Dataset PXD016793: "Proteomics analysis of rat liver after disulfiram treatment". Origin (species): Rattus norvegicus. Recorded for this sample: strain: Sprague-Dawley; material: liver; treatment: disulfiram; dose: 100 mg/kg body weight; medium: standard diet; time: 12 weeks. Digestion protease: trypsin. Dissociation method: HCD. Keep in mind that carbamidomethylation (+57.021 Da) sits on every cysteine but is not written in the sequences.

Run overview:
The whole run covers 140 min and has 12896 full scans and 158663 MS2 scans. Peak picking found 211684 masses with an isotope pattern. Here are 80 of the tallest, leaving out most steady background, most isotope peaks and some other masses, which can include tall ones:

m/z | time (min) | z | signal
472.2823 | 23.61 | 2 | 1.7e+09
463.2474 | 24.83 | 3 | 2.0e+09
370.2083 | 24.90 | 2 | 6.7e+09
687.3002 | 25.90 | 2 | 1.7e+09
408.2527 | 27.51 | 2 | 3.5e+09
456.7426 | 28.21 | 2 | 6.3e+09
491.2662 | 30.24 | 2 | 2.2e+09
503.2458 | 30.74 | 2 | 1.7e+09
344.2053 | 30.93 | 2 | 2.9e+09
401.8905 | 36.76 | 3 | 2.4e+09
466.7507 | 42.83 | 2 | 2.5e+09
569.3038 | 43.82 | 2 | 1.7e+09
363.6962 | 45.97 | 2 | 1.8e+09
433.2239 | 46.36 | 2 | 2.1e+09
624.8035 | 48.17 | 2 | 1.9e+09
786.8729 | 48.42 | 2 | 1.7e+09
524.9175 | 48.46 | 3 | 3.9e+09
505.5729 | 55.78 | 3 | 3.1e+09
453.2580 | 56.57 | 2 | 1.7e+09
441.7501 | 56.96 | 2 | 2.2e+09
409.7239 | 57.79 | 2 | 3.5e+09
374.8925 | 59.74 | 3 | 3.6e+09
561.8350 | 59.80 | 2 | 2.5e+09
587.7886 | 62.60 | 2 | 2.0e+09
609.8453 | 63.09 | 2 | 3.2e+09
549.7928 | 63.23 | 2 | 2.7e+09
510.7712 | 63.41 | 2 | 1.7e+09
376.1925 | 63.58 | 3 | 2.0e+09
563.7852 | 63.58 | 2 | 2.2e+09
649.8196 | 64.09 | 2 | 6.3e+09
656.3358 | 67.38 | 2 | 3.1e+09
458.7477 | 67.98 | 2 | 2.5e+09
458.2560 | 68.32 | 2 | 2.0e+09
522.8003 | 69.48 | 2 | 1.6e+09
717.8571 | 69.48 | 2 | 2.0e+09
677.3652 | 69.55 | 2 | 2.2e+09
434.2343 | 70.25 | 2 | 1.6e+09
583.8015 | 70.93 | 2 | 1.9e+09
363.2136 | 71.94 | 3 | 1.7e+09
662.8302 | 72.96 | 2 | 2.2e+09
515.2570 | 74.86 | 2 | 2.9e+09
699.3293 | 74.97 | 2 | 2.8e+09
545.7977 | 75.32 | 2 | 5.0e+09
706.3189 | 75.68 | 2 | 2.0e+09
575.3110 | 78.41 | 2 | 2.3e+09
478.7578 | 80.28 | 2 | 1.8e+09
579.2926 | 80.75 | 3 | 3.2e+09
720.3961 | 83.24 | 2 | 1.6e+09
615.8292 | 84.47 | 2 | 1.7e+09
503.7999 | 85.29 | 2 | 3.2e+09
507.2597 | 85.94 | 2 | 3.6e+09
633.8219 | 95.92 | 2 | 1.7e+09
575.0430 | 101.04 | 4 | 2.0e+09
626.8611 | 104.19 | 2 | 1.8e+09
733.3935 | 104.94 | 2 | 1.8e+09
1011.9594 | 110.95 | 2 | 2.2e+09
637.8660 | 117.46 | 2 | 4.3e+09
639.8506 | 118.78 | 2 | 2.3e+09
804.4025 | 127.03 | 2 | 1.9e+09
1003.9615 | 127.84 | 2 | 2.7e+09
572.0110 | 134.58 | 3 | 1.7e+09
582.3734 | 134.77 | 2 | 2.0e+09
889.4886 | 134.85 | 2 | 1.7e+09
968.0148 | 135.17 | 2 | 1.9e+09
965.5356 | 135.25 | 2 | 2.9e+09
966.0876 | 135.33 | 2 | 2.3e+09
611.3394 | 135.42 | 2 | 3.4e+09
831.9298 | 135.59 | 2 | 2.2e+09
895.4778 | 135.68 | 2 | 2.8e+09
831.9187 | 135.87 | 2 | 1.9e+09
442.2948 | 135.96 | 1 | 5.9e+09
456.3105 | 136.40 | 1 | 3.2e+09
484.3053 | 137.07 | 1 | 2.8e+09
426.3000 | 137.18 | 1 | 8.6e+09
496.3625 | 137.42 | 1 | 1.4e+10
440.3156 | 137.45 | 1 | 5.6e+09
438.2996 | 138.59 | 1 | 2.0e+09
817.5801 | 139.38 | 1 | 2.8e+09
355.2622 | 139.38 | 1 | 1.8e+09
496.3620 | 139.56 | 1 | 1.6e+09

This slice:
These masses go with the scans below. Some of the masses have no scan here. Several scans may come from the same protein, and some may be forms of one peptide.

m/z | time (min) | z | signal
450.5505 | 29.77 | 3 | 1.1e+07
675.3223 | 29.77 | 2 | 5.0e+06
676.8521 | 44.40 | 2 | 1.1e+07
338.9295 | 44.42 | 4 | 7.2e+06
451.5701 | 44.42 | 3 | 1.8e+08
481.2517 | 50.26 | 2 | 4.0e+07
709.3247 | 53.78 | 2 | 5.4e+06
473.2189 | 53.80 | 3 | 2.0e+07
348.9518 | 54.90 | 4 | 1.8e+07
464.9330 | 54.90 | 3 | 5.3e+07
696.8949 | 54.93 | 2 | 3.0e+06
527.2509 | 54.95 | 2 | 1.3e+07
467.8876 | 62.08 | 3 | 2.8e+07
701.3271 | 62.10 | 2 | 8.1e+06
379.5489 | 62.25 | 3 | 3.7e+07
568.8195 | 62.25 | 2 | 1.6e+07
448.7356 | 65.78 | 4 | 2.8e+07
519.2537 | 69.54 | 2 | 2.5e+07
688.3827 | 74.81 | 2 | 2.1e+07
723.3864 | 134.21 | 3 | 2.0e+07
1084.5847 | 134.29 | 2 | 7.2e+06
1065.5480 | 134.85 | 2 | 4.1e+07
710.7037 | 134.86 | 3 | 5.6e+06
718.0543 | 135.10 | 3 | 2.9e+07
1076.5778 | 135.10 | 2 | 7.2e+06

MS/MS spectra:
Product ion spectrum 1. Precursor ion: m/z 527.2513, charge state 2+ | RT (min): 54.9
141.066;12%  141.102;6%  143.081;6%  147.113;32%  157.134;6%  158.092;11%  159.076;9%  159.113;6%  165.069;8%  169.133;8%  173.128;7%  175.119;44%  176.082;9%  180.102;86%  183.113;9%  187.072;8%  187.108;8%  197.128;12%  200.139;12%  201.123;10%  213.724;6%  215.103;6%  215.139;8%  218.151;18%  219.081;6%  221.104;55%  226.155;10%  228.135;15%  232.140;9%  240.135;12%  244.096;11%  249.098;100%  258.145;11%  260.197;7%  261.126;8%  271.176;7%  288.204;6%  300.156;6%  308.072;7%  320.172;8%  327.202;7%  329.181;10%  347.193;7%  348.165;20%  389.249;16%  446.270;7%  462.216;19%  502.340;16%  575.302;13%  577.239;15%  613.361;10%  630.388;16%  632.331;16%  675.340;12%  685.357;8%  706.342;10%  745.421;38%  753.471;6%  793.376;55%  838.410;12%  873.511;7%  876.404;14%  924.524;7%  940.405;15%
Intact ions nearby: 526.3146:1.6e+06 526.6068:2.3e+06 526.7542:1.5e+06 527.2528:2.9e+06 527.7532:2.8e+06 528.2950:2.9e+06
Fragment matches: 147.113 (y1 +K); 218.151 (y2 +A); 347.193 (y3 +E); 462.216 (y4 +D); 575.302 (y5 +I); 706.342 (y6 +M); 793.376 (y7 +S); 940.405 (y8 +M(+15.99)); 261.126 (b2 +IM(+15.99)); 348.165 (b3 +S); 200.139 (y2-H2O); 201.123 (y2-NH3); 329.181 (y3-H2O); 197.128 (b2-CH4SO)
ID: IM(+15.99)SMIDEAK (very strong, 99%)

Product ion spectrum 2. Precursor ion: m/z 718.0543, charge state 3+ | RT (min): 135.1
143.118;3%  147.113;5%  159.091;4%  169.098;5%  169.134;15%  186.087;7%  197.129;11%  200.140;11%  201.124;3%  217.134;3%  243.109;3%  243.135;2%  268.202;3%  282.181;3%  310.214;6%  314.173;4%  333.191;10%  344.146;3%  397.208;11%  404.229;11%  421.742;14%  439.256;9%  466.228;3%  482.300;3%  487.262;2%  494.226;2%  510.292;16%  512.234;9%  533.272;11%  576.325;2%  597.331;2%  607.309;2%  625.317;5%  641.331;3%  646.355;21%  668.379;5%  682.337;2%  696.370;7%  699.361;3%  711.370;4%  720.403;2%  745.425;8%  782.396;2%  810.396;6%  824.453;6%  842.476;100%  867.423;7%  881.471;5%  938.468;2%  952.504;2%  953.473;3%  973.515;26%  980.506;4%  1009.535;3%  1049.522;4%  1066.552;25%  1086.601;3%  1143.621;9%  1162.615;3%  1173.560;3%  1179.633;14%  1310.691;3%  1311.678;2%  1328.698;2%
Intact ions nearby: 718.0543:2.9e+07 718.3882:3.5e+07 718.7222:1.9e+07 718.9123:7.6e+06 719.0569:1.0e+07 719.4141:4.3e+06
Fragment matches: 147.113 (y1 +K); 333.191 (y2 +W); 404.229 (y3 +A); 533.272 (y4 +E); 646.355 (y5 +L); 745.425 (y6 +V); 842.476 (y7 +P); 421.742 (y7^2); 973.515 (y8 +M); 487.262 (y8^2); 1086.601 (y9 +L); 1143.621 (y10 +G); 1328.698 (y12 +GQ); 200.140 (b2 +AK); 711.370 (b7); 824.453 (b8 +L); 881.471 (b9 +G); 1009.535 (b10 +Q); 1066.552 (b11 +G); 1179.633 (b12 +L); 1311.678 (y12-NH3); 1049.522 (b11-NH3); 1162.615 (b12-NH3); 169.098 (int PA); 169.134 (int PV-CO); 186.087 (int GQ); 197.129 (int PV); 243.109 (int GQG); 243.135 (int LE); 282.181 (int PAL); 310.214 (int PVL); 314.173 (int LEA); 344.146 (int LDD); 397.208 (int PALD); 439.256 (int PVLE); 510.292 (int PVLEA); 512.234 (int PALDD); 625.317 (int PALDDL); 696.370 (int PVLEAW); 159.091 (immonium W)
ID: AKPALDDLGQGLMPVLEAWK (very strong, 99%)

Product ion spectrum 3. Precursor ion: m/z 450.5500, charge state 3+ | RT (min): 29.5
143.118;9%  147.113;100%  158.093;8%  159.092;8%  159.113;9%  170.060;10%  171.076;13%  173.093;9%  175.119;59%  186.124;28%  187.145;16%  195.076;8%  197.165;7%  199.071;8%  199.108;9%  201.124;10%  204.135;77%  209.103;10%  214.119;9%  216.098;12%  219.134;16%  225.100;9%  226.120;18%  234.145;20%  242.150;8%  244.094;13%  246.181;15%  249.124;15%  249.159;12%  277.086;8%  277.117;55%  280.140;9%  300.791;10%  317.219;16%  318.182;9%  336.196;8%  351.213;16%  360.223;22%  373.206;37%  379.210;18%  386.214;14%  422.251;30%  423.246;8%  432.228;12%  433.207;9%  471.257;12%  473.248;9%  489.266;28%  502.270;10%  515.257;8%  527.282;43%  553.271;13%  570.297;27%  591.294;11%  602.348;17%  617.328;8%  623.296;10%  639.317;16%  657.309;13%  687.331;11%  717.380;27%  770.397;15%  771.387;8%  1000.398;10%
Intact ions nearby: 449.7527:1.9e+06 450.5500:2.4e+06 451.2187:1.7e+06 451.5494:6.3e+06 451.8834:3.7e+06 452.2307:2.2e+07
Fragment matches: 147.113 (y1 +K); 246.181 (y2 +V); 360.223 (y3 +N); 489.266 (y4 +E); 602.348 (y5 +L); 717.380 (y6 +D); 423.246 (y7^2 +K); 244.094 (b2 +NE); 471.257 (y4-H2O); 216.098 (a2)
ID: NEM(+15.99)NKDLENVK (very strong, 99%)

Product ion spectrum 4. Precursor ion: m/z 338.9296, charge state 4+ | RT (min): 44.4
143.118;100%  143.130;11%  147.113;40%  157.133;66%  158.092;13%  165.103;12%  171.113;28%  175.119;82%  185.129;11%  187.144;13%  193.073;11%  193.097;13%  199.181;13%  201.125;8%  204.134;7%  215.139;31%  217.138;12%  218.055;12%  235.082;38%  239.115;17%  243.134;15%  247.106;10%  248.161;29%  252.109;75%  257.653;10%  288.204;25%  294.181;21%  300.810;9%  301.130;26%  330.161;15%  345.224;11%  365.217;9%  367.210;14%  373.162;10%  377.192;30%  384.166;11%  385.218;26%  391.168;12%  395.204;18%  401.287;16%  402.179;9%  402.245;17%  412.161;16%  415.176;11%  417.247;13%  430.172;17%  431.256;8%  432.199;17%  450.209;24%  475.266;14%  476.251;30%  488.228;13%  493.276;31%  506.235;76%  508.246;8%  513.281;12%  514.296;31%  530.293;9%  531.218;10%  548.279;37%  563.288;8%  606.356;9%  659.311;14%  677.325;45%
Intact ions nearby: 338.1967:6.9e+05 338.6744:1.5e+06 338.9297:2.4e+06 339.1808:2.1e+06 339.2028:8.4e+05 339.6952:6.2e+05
Fragment matches: 147.113 (y1 +K); 248.161 (y2 +T); 385.218 (y3 +H); 548.279 (y4 +Y); 677.325 (y5 +E); 252.109 (b2 +NH); 450.209 (b4 +PT); 563.288 (b5 +L); 367.210 (y3-H2O); 659.311 (y5-H2O); 330.161 (y5-H2O^2); 235.082 (b2-NH3); 432.199 (b4-H2O); 384.166 (int YHT-H2O); 402.179 (int YHT); 412.161 (int EYH-H2O); 430.172 (int EYH); 531.218 (int EYHT)
ID: NHPTLIEYHTK (very strong, 99%)

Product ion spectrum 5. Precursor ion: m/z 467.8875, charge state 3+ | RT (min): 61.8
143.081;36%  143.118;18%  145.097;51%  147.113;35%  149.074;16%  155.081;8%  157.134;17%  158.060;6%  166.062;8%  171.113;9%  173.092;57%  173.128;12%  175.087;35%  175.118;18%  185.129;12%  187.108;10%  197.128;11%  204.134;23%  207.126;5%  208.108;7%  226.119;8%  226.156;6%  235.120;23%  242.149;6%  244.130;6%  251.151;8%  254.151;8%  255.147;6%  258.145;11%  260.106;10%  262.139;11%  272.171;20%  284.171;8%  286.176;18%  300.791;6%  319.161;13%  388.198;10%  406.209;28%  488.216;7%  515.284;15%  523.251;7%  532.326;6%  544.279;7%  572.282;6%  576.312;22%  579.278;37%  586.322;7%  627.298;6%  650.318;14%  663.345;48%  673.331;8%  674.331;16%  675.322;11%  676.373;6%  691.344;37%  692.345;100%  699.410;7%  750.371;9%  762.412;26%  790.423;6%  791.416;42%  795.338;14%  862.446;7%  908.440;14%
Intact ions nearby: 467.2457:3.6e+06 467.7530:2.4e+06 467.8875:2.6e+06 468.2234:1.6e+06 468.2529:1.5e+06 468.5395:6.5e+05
Fragment matches: 147.113 (y1 +K); 908.440 (y7); 523.251 (y8^2 +H); 260.106 (b2 +MQ); 258.145 (y2-H2O); 627.298 (y10-NH3^2)
ID: MQPHLDEFQEK (strong, 90%)

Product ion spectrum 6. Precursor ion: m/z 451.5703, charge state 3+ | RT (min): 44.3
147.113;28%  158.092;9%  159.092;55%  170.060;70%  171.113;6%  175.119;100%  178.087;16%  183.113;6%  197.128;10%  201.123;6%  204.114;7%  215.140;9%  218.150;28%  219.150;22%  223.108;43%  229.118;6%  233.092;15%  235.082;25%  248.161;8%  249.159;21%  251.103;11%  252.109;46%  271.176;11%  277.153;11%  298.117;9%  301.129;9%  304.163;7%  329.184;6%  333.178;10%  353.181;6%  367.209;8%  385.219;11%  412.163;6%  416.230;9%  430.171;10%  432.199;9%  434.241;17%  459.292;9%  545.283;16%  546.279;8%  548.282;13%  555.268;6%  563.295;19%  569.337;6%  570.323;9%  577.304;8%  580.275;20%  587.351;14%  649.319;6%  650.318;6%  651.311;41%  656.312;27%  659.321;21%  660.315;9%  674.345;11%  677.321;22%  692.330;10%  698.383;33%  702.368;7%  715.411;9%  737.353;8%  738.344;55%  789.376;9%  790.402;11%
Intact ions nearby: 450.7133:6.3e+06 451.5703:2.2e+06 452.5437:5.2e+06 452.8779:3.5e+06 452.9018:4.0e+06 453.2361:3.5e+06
Same neutral mass as scan 4, at another charge and at about the same time. Recurring here: scan 4's b2, b5, y1, y2, y3, y4 and y5.
Fragment matches: 147.113 (y1 +K); 248.161 (y2 +T); 385.219 (y3 +H); 548.282 (y4 +Y); 677.321 (y5 +E); 790.402 (y6 +I); 252.109 (b2 +NH); 563.295 (b5 +PTL); 367.209 (y3-H2O); 659.321 (y5-H2O); 235.082 (b2-NH3); 432.199 (b4-H2O); 545.283 (b5-H2O); 412.163 (int EYH-H2O); 430.171 (int EYH)
ID: NHPTLIEYHTK (very strong, 99%)

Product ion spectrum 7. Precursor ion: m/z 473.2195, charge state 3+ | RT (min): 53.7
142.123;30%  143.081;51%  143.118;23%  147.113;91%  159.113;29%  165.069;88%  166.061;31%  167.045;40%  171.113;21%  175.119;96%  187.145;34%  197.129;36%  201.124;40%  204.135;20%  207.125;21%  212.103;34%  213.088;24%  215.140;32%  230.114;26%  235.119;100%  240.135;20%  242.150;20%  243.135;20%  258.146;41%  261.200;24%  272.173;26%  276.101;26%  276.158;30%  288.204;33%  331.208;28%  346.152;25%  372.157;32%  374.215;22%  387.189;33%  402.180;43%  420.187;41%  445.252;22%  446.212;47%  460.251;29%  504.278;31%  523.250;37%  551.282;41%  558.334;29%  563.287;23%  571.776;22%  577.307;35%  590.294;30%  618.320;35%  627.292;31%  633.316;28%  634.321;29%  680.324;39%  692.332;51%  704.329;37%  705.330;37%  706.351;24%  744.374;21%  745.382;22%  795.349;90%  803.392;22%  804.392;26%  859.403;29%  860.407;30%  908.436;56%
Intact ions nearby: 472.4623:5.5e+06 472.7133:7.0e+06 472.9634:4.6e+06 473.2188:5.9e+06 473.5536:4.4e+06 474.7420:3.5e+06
Against scan 5, the neutral mass is about 16.00 Da heavier. Shared peaks include scan 5's y1, y7 and y8^2. Shifted by that mass: that scan's b2 to 276.101.
Fragment matches: 147.113 (y1 +K); 276.158 (y2 +E); 551.282 (y4 +FQ); 680.324 (y5 +E); 795.349 (y6 +D); 908.436 (y7 +L); 523.250 (y8^2 +H); 571.776 (y9^2 +P); 276.101 (b2 +M(+15.99)Q); 258.146 (y2-H2O); 387.189 (y3-NH3); 446.212 (y7-NH3^2); 627.292 (y10-NH3^2); 212.103 (b2-CH4SO)
ID: M(+15.99)QPHLDEFQEK (very strong, 99%)

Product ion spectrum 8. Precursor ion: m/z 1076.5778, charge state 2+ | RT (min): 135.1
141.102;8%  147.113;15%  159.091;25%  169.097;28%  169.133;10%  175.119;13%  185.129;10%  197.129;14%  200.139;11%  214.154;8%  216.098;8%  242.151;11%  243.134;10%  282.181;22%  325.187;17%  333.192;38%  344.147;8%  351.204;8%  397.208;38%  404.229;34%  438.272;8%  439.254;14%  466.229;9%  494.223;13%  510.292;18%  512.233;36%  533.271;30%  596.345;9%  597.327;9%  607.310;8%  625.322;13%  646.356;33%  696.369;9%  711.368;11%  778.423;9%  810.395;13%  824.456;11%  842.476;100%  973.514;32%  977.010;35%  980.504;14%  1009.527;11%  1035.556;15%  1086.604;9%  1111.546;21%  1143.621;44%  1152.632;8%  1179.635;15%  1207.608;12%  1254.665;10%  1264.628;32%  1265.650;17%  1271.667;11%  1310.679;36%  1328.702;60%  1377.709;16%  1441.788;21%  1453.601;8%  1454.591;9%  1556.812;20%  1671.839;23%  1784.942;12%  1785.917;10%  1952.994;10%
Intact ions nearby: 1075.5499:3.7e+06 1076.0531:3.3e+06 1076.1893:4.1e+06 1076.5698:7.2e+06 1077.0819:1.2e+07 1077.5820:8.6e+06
Same neutral mass as scan 2, in a different charge state and at about the same time. Shared peaks include scan 2's y3, y4, y5, y7, y8, y9, y10 and y12.
Fragment matches: 147.113 (y1 +K); 333.192 (y2 +W); 404.229 (y3 +A); 533.271 (y4 +E); 646.356 (y5 +L); 842.476 (y7 +PV); 973.514 (y8 +M); 1086.604 (y9 +L); 1143.621 (y10 +G); 1328.702 (y12 +GQ); 1441.788 (y13 +L); 1556.812 (y14 +D); 1671.839 (y15 +D); 977.010 (y18^2 +PAL); 200.139 (b2 +AK); 596.345 (b6); 711.368 (b7 +D); 824.456 (b8 +L); 1009.527 (b10 +GQ); 1179.635 (b12 +GL); 1310.679 (b13 +M); 1254.665 (y11-NH3); 351.204 (b4-NH3); 141.102 (int PA-CO); 169.097 (int PA); 169.133 (int PV-CO); 185.129 (int AL); 197.129 (int PV); 243.134 (int LE); 282.181 (int PAL); 344.147 (int LDD); 397.208 (int PALD); 439.254 (int PVLE); 510.292 (int PVLEA); 512.233 (int PALDD); 625.322 (int PALDDL); 696.369 (int PVLEAW); 159.091 (immonium W)
ID: AKPALDDLGQGLMPVLEAWK (very strong, 99%)

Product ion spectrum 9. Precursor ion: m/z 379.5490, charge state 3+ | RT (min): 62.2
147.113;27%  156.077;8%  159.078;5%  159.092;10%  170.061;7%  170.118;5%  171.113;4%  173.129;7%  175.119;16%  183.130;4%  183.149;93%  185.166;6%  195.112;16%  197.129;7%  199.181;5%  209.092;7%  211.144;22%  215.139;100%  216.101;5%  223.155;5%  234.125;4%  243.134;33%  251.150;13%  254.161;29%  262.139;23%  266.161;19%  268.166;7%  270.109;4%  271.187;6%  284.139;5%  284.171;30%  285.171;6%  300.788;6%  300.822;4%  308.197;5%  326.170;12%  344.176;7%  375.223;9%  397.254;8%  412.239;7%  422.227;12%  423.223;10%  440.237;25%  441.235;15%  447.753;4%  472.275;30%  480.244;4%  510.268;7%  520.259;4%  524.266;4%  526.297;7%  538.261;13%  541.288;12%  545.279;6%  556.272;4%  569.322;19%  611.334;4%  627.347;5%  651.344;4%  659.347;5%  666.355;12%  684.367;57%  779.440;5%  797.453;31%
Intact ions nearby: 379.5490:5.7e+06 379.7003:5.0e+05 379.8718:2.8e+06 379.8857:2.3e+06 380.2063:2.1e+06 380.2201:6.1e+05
Fragment matches: 147.113 (y1 +K); 284.171 (y2 +H); 397.254 (y3 +L); 526.297 (y4 +E); 627.347 (y5 +T); 684.367 (y6 +G); 797.453 (y7 +L); 447.753 (y8^2 +P); 243.134 (b2 +LE); 611.334 (b6); 266.161 (y2-H2O); 666.355 (y6-H2O); 779.440 (y7-H2O); 215.139 (a2); 268.166 (int PLG)
ID: LEPLGTELHK (very strong, 99%)

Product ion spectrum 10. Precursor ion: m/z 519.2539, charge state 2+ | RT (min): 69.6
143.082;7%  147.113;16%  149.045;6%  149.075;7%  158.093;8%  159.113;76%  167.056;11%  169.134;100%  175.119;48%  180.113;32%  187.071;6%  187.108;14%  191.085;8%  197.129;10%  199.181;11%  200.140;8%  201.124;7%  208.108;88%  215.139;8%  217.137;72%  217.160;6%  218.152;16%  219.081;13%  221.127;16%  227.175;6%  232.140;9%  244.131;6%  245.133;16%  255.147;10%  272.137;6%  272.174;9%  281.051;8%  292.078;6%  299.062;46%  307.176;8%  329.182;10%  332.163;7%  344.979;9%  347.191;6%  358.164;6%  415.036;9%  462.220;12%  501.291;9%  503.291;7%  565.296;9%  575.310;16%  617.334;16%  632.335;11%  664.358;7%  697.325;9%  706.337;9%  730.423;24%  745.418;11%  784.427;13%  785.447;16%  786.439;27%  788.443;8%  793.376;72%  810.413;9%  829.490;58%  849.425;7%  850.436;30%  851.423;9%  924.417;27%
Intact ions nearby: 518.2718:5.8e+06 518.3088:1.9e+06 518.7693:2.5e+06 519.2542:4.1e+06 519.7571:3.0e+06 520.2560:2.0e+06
Relative to scan 1, this peptide measures about 15.99 Da lighter. The peaks in common include scan 1's y1, y2, y3, y4, y5, y6 and y7. Shifted by that mass: scan 1's b2 to 245.133, b3 to 332.163, y8 to 924.417.
Fragment matches: 147.113 (y1 +K); 218.152 (y2 +A); 347.191 (y3 +E); 462.220 (y4 +D); 575.310 (y5 +I); 706.337 (y6 +M); 793.376 (y7 +S); 924.417 (y8 +M); 245.133 (b2 +IM); 332.163 (b3 +S); 200.140 (y2-H2O); 201.124 (y2-NH3); 329.182 (y3-H2O); 217.137 (a2); 358.164 (int IDE)
ID: IMSMIDEAK (very strong, 99%)

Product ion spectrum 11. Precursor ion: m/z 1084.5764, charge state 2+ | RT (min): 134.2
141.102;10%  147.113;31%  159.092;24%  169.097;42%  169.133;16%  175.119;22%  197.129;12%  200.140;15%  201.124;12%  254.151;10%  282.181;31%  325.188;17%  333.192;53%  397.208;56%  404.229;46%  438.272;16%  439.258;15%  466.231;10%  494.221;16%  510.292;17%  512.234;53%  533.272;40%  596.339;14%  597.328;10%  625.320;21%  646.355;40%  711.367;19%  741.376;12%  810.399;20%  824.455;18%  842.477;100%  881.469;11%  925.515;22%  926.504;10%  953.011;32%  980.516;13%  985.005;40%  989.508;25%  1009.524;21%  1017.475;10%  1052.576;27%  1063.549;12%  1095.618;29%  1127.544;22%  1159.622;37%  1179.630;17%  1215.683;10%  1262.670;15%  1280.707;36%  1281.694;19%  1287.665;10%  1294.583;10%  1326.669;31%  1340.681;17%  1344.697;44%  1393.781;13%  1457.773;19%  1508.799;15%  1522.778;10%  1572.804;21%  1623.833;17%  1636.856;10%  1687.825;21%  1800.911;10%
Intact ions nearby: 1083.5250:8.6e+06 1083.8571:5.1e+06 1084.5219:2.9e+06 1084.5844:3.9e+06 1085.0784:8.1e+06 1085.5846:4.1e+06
Relative to scan 2, the neutral mass is about 16.00 Da heavier. Recurring here: scan 2's b10, b12, y1, y2, y3, y4, y5 and y7. Moved by the same mass: scan 2's y8 to 989.508, y10 to 1159.622, y12 to 1344.697.
Fragment matches: 147.113 (y1 +K); 333.192 (y2 +W); 404.229 (y3 +A); 533.272 (y4 +E); 646.355 (y5 +L); 842.477 (y7 +PV); 989.508 (y8 +M(+15.99)); 1159.622 (y10 +GL); 1287.665 (y11 +Q); 1344.697 (y12 +G); 1457.773 (y13 +L); 1572.804 (y14 +D); 1687.825 (y15 +D); 1800.911 (y16 +L); 985.005 (y18^2 +PA); 200.140 (b2 +AK); 596.339 (b6); 711.367 (b7 +D); 824.455 (b8 +L); 881.469 (b9 +G); 1009.524 (b10 +Q); 1179.630 (b12 +GL); 1326.669 (b13 +M(+15.99)); 1522.778 (b15 +PV); 925.515 (y8-CH4SO); 1095.618 (y10-CH4SO); 1393.781 (y13-CH4SO); 1508.799 (y14-CH4SO); 1623.833 (y15-CH4SO); 953.011 (y18-CH4SO^2); 1262.670 (b13-CH4SO); 1052.576 (p-CH4SO^2); 141.102 (int PA-CO); 169.097 (int PA); 169.133 (int PV-CO); 197.129 (int PV); 282.181 (int PAL); 397.208 (int PALD); 510.292 (int PVLEA); 512.234 (int PALDD); 625.320 (int PALDDL); 159.092 (immonium W)
ID: AKPALDDLGQGLM(+15.99)PVLEAWK (very strong, 99%)

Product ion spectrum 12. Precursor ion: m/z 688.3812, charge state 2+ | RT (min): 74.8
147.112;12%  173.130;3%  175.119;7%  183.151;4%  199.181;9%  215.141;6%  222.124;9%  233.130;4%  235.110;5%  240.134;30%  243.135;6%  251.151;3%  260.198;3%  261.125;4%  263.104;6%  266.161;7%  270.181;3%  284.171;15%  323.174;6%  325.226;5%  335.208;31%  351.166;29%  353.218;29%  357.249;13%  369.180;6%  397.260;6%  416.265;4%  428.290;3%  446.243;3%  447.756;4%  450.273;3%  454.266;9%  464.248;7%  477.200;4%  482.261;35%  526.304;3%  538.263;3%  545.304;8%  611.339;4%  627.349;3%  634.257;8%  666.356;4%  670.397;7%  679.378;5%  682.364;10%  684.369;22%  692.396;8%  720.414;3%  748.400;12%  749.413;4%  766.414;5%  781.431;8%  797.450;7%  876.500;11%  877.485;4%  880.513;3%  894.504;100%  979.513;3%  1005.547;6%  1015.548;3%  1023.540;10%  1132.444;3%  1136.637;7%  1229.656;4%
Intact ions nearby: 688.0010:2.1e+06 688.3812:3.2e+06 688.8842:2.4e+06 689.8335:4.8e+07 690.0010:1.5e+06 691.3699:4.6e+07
Compared with scan 9, this peptide measures about 239.12 Da heavier. The peaks in common include that scan's y1, y2, y3, y4, y5, y6, y7 and y8^2. Moved by the same mass: that scan's b2 to 482.261 (b4 here).
Fragment matches: 147.112 (y1 +K); 284.171 (y2 +H); 397.260 (y3 +L); 526.304 (y4 +E); 627.349 (y5 +T); 684.369 (y6 +G); 797.450 (y7 +L); 894.504 (y8 +P); 447.756 (y8^2); 1023.540 (y9 +E); 1136.637 (y10 +L); 240.134 (b2 +(-17.03)-QK); 353.218 (b3 +L); 482.261 (b4 +E); 692.396 (b6 +PL); 749.413 (b7 +G); 979.513 (b9 +TE); 1229.656 (b11 +LH); 266.161 (y2-H2O); 666.356 (y6-H2O); 876.500 (y8-H2O); 877.485 (y8-NH3); 1005.547 (y9-H2O); 222.124 (b2-H2O); 335.208 (b3-H2O); 464.248 (b4-H2O); 325.226 (a3); 454.266 (a4); 679.378 (p-H2O^2); 215.141 (int LE-CO); 243.135 (int LE); 251.151 (int LH); 611.339 (int PLGTEL)
ID: (-17.03)-QKLEPLGTELHK (very strong, 99%)

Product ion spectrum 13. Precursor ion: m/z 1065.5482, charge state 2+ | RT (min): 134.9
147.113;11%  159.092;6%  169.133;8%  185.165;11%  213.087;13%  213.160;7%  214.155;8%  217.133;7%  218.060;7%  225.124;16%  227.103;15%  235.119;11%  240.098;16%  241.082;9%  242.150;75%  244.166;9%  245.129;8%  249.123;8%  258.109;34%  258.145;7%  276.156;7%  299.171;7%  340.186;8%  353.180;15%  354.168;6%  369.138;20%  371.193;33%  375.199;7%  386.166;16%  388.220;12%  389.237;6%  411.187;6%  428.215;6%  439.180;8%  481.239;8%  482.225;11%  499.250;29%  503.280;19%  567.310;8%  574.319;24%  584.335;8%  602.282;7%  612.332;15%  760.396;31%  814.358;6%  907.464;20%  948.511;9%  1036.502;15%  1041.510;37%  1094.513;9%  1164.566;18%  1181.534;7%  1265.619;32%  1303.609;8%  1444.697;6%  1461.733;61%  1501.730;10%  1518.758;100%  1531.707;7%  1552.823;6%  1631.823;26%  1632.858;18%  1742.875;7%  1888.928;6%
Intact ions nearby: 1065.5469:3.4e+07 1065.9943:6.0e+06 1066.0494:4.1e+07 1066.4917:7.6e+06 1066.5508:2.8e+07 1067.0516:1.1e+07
Fragment matches: 147.113 (y1 +K); 276.156 (y2 +E); 389.237 (y3 +L); 503.280 (y4 +N); 574.319 (y5 +A); 760.396 (y6 +W); 907.464 (y7 +F); 1036.502 (y8 +E); 1164.566 (y9 +Q); 1265.619 (y10 +T); 1461.733 (y12 +PV); 1518.758 (y13 +G); 1631.823 (y14 +L); 1888.928 (y16 +EQ); 242.150 (b2 +LQ); 371.193 (b3 +E); 499.250 (b4 +Q); 612.332 (b5 +L); 258.145 (y2-H2O); 1444.697 (y12-NH3); 1501.730 (y13-NH3); 1742.875 (y15-NH3); 225.124 (b2-NH3); 353.180 (b3-H2O); 354.168 (b3-NH3); 481.239 (b4-H2O); 482.225 (b4-NH3); 948.511 (b9-H2O); 214.155 (a2); 584.335 (a5); 240.098 (int QE-H2O); 258.109 (int QE); 299.171 (int QLG); 386.166 (int QEQ); 428.215 (int EQLG); 159.092 (immonium W)
ID: LQEQLGPVTQEFWANLEK (very strong, 99%)

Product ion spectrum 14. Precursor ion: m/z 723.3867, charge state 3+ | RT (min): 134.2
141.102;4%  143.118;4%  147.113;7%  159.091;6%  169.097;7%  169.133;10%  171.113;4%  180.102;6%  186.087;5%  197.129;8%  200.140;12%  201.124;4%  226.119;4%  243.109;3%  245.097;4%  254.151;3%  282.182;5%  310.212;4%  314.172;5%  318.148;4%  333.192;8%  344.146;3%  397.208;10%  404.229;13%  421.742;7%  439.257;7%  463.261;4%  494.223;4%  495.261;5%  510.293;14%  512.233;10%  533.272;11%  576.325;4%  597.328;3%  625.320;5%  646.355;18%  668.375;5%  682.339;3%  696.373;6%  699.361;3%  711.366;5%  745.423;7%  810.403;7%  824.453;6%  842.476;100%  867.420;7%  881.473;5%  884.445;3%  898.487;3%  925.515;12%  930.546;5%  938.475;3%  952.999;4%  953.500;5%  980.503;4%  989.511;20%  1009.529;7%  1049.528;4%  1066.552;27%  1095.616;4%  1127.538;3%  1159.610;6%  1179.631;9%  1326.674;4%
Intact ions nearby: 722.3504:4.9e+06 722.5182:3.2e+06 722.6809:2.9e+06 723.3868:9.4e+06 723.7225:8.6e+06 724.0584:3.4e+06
Same neutral mass as scan 11, at another charge and at about the same time. Recurring here: that scan's y1, y2, y3, y4, y5, y7, y8 and y10.
Fragment matches: 147.113 (y1 +K); 333.192 (y2 +W); 404.229 (y3 +A); 533.272 (y4 +E); 646.355 (y5 +L); 745.423 (y6 +V); 842.476 (y7 +P); 421.742 (y7^2); 989.511 (y8 +M(+15.99)); 495.261 (y8^2); 1159.610 (y10 +GL); 200.140 (b2 +AK); 711.366 (b7); 824.453 (b8 +L); 881.473 (b9 +G); 1009.529 (b10 +Q); 1066.552 (b11 +G); 1179.631 (b12 +L); 1326.674 (b13 +M(+15.99)); 925.515 (y8-CH4SO); 463.261 (y8-CH4SO^2); 1095.616 (y10-CH4SO); 1049.528 (b11-NH3); 141.102 (int PA-CO); 143.118 (int LG-CO); 169.097 (int PA); 169.133 (int PV-CO); 171.113 (int LG); 186.087 (int GQ); 197.129 (int PV); 243.109 (int GQG); 245.097 (int M(+15.99)P); 282.182 (int PAL); 310.212 (int PVL); 314.172 (int LEA); 318.148 (int GLM(+15.99)); 344.146 (int LDD); 397.208 (int PALD); 439.257 (int PVLE); 510.293 (int PVLEA); 512.233 (int PALDD); 625.320 (int PALDDL); 696.373 (int PVLEAW); 159.091 (immonium W)
ID: AKPALDDLGQGLM(+15.99)PVLEAWK (very strong, 99%)

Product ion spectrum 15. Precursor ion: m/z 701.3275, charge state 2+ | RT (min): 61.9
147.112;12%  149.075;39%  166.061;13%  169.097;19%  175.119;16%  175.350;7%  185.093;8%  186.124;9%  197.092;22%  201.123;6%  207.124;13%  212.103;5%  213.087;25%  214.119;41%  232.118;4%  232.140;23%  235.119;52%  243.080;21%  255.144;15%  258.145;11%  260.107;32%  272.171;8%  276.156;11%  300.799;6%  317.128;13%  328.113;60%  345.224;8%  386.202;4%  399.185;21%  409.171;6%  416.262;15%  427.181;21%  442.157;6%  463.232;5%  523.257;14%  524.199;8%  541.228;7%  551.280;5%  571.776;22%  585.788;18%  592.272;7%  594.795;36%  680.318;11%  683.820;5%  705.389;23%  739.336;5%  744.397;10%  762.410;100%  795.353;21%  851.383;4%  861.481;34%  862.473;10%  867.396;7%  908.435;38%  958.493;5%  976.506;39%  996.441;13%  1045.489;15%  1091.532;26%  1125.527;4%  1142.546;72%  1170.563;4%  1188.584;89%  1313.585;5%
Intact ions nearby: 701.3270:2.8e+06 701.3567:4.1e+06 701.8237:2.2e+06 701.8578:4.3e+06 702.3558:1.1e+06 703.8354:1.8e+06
The same neutral mass as scan 5, at another charge and at about the same time. Shared peaks include that scan's b2, y1, y7 and y8^2.
Fragment matches: 147.112 (y1 +K); 276.156 (y2 +E); 551.280 (y4 +FQ); 680.318 (y5 +E); 795.353 (y6 +D); 908.435 (y7 +L); 1045.489 (y8 +H); 523.257 (y8^2); 1142.546 (y9 +P); 571.776 (y9^2); 260.107 (b2 +MQ); 851.383 (b7); 258.145 (y2-H2O); 386.202 (y3-H2O); 1125.527 (y9-NH3); 243.080 (b2-NH3); 463.232 (int PHLD); 592.272 (int PHLDE); 739.336 (int PHLDEF)
ID: MQPHLDEFQEK (very strong, 99%)

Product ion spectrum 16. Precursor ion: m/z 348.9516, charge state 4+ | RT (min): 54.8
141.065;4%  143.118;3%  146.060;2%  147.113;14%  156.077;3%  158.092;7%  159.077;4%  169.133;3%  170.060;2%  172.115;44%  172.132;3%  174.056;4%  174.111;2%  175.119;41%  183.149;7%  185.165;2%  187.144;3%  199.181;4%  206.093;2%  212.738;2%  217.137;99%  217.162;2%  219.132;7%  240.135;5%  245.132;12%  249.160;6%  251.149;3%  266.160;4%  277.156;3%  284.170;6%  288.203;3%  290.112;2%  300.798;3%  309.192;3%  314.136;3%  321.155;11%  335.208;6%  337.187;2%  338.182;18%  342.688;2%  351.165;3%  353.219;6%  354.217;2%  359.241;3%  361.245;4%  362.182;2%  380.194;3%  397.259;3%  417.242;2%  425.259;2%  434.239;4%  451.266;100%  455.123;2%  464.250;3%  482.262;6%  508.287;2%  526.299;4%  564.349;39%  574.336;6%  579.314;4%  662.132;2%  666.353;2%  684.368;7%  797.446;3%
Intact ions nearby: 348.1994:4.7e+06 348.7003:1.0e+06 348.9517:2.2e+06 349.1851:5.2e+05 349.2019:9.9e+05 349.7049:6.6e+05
Relative to scan 12, this peptide measures about 17.03 Da heavier. Shared peaks include that scan's y1, y2, y3, y4, y6 and y7.
Fragment matches: 147.113 (y1 +K); 284.170 (y2 +H); 397.259 (y3 +L); 526.299 (y4 +E); 684.368 (y6 +GT); 342.688 (y6^2); 797.446 (y7 +L); 266.160 (y2-H2O); 508.287 (y4-H2O); 666.353 (y6-H2O); 240.135 (b2-NH3); 353.219 (b3-NH3); 482.262 (b4-NH3); 579.314 (b5-NH3)
ID: QKLEPLGTELHK (strong, 90%)

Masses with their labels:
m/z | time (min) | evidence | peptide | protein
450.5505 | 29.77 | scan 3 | NEM(+15.99)NKDLENVK | Apoa1
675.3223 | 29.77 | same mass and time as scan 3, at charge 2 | NEM(+15.99)NKDLENVK | Apoa1
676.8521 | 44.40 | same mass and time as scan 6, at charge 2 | NHPTLIEYHTK | Apoa1
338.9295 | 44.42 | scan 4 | NHPTLIEYHTK | Apoa1
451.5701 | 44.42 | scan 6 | NHPTLIEYHTK | Apoa1
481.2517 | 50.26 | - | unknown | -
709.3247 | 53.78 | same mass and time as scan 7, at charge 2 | M(+15.99)QPHLDEFQEK | Apoa1
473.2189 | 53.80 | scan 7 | M(+15.99)QPHLDEFQEK | Apoa1
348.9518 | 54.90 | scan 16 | QKLEPLGTELHK | Apoa1
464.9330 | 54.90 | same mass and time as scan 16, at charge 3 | QKLEPLGTELHK | Apoa1
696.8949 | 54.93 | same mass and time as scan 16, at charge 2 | QKLEPLGTELHK | Apoa1
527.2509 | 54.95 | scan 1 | IM(+15.99)SMIDEAK | Apoa1
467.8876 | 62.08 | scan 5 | MQPHLDEFQEK | Apoa1
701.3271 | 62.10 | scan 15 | MQPHLDEFQEK | Apoa1
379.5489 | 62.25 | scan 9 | LEPLGTELHK | Apoa1
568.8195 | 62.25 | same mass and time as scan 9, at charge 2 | LEPLGTELHK | Apoa1
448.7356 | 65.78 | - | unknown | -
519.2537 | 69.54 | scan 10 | IMSMIDEAK | Apoa1
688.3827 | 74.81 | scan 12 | (-17.03)-QKLEPLGTELHK | Apoa1
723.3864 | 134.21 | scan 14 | AKPALDDLGQGLM(+15.99)PVLEAWK | Apoa1
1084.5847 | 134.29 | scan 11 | AKPALDDLGQGLM(+15.99)PVLEAWK | Apoa1
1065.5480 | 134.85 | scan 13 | LQEQLGPVTQEFWANLEK | Apoa1
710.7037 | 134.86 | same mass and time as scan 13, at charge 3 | LQEQLGPVTQEFWANLEK | Apoa1
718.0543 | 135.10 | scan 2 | AKPALDDLGQGLMPVLEAWK | Apoa1
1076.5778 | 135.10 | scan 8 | AKPALDDLGQGLMPVLEAWK | Apoa1

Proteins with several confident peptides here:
- Scans 1, 2, 3, 4, 5, 6, 7, 8, 9, 10, 11, 12, 13, 14, 15 and 16: 8 peptides of Apolipoprotein A-I (Apoa1, P04639). These scans cover residues 83-100, 107-117, 120-130, 140-151, 202-212, 224-243 and 246-254 of its 259 residues.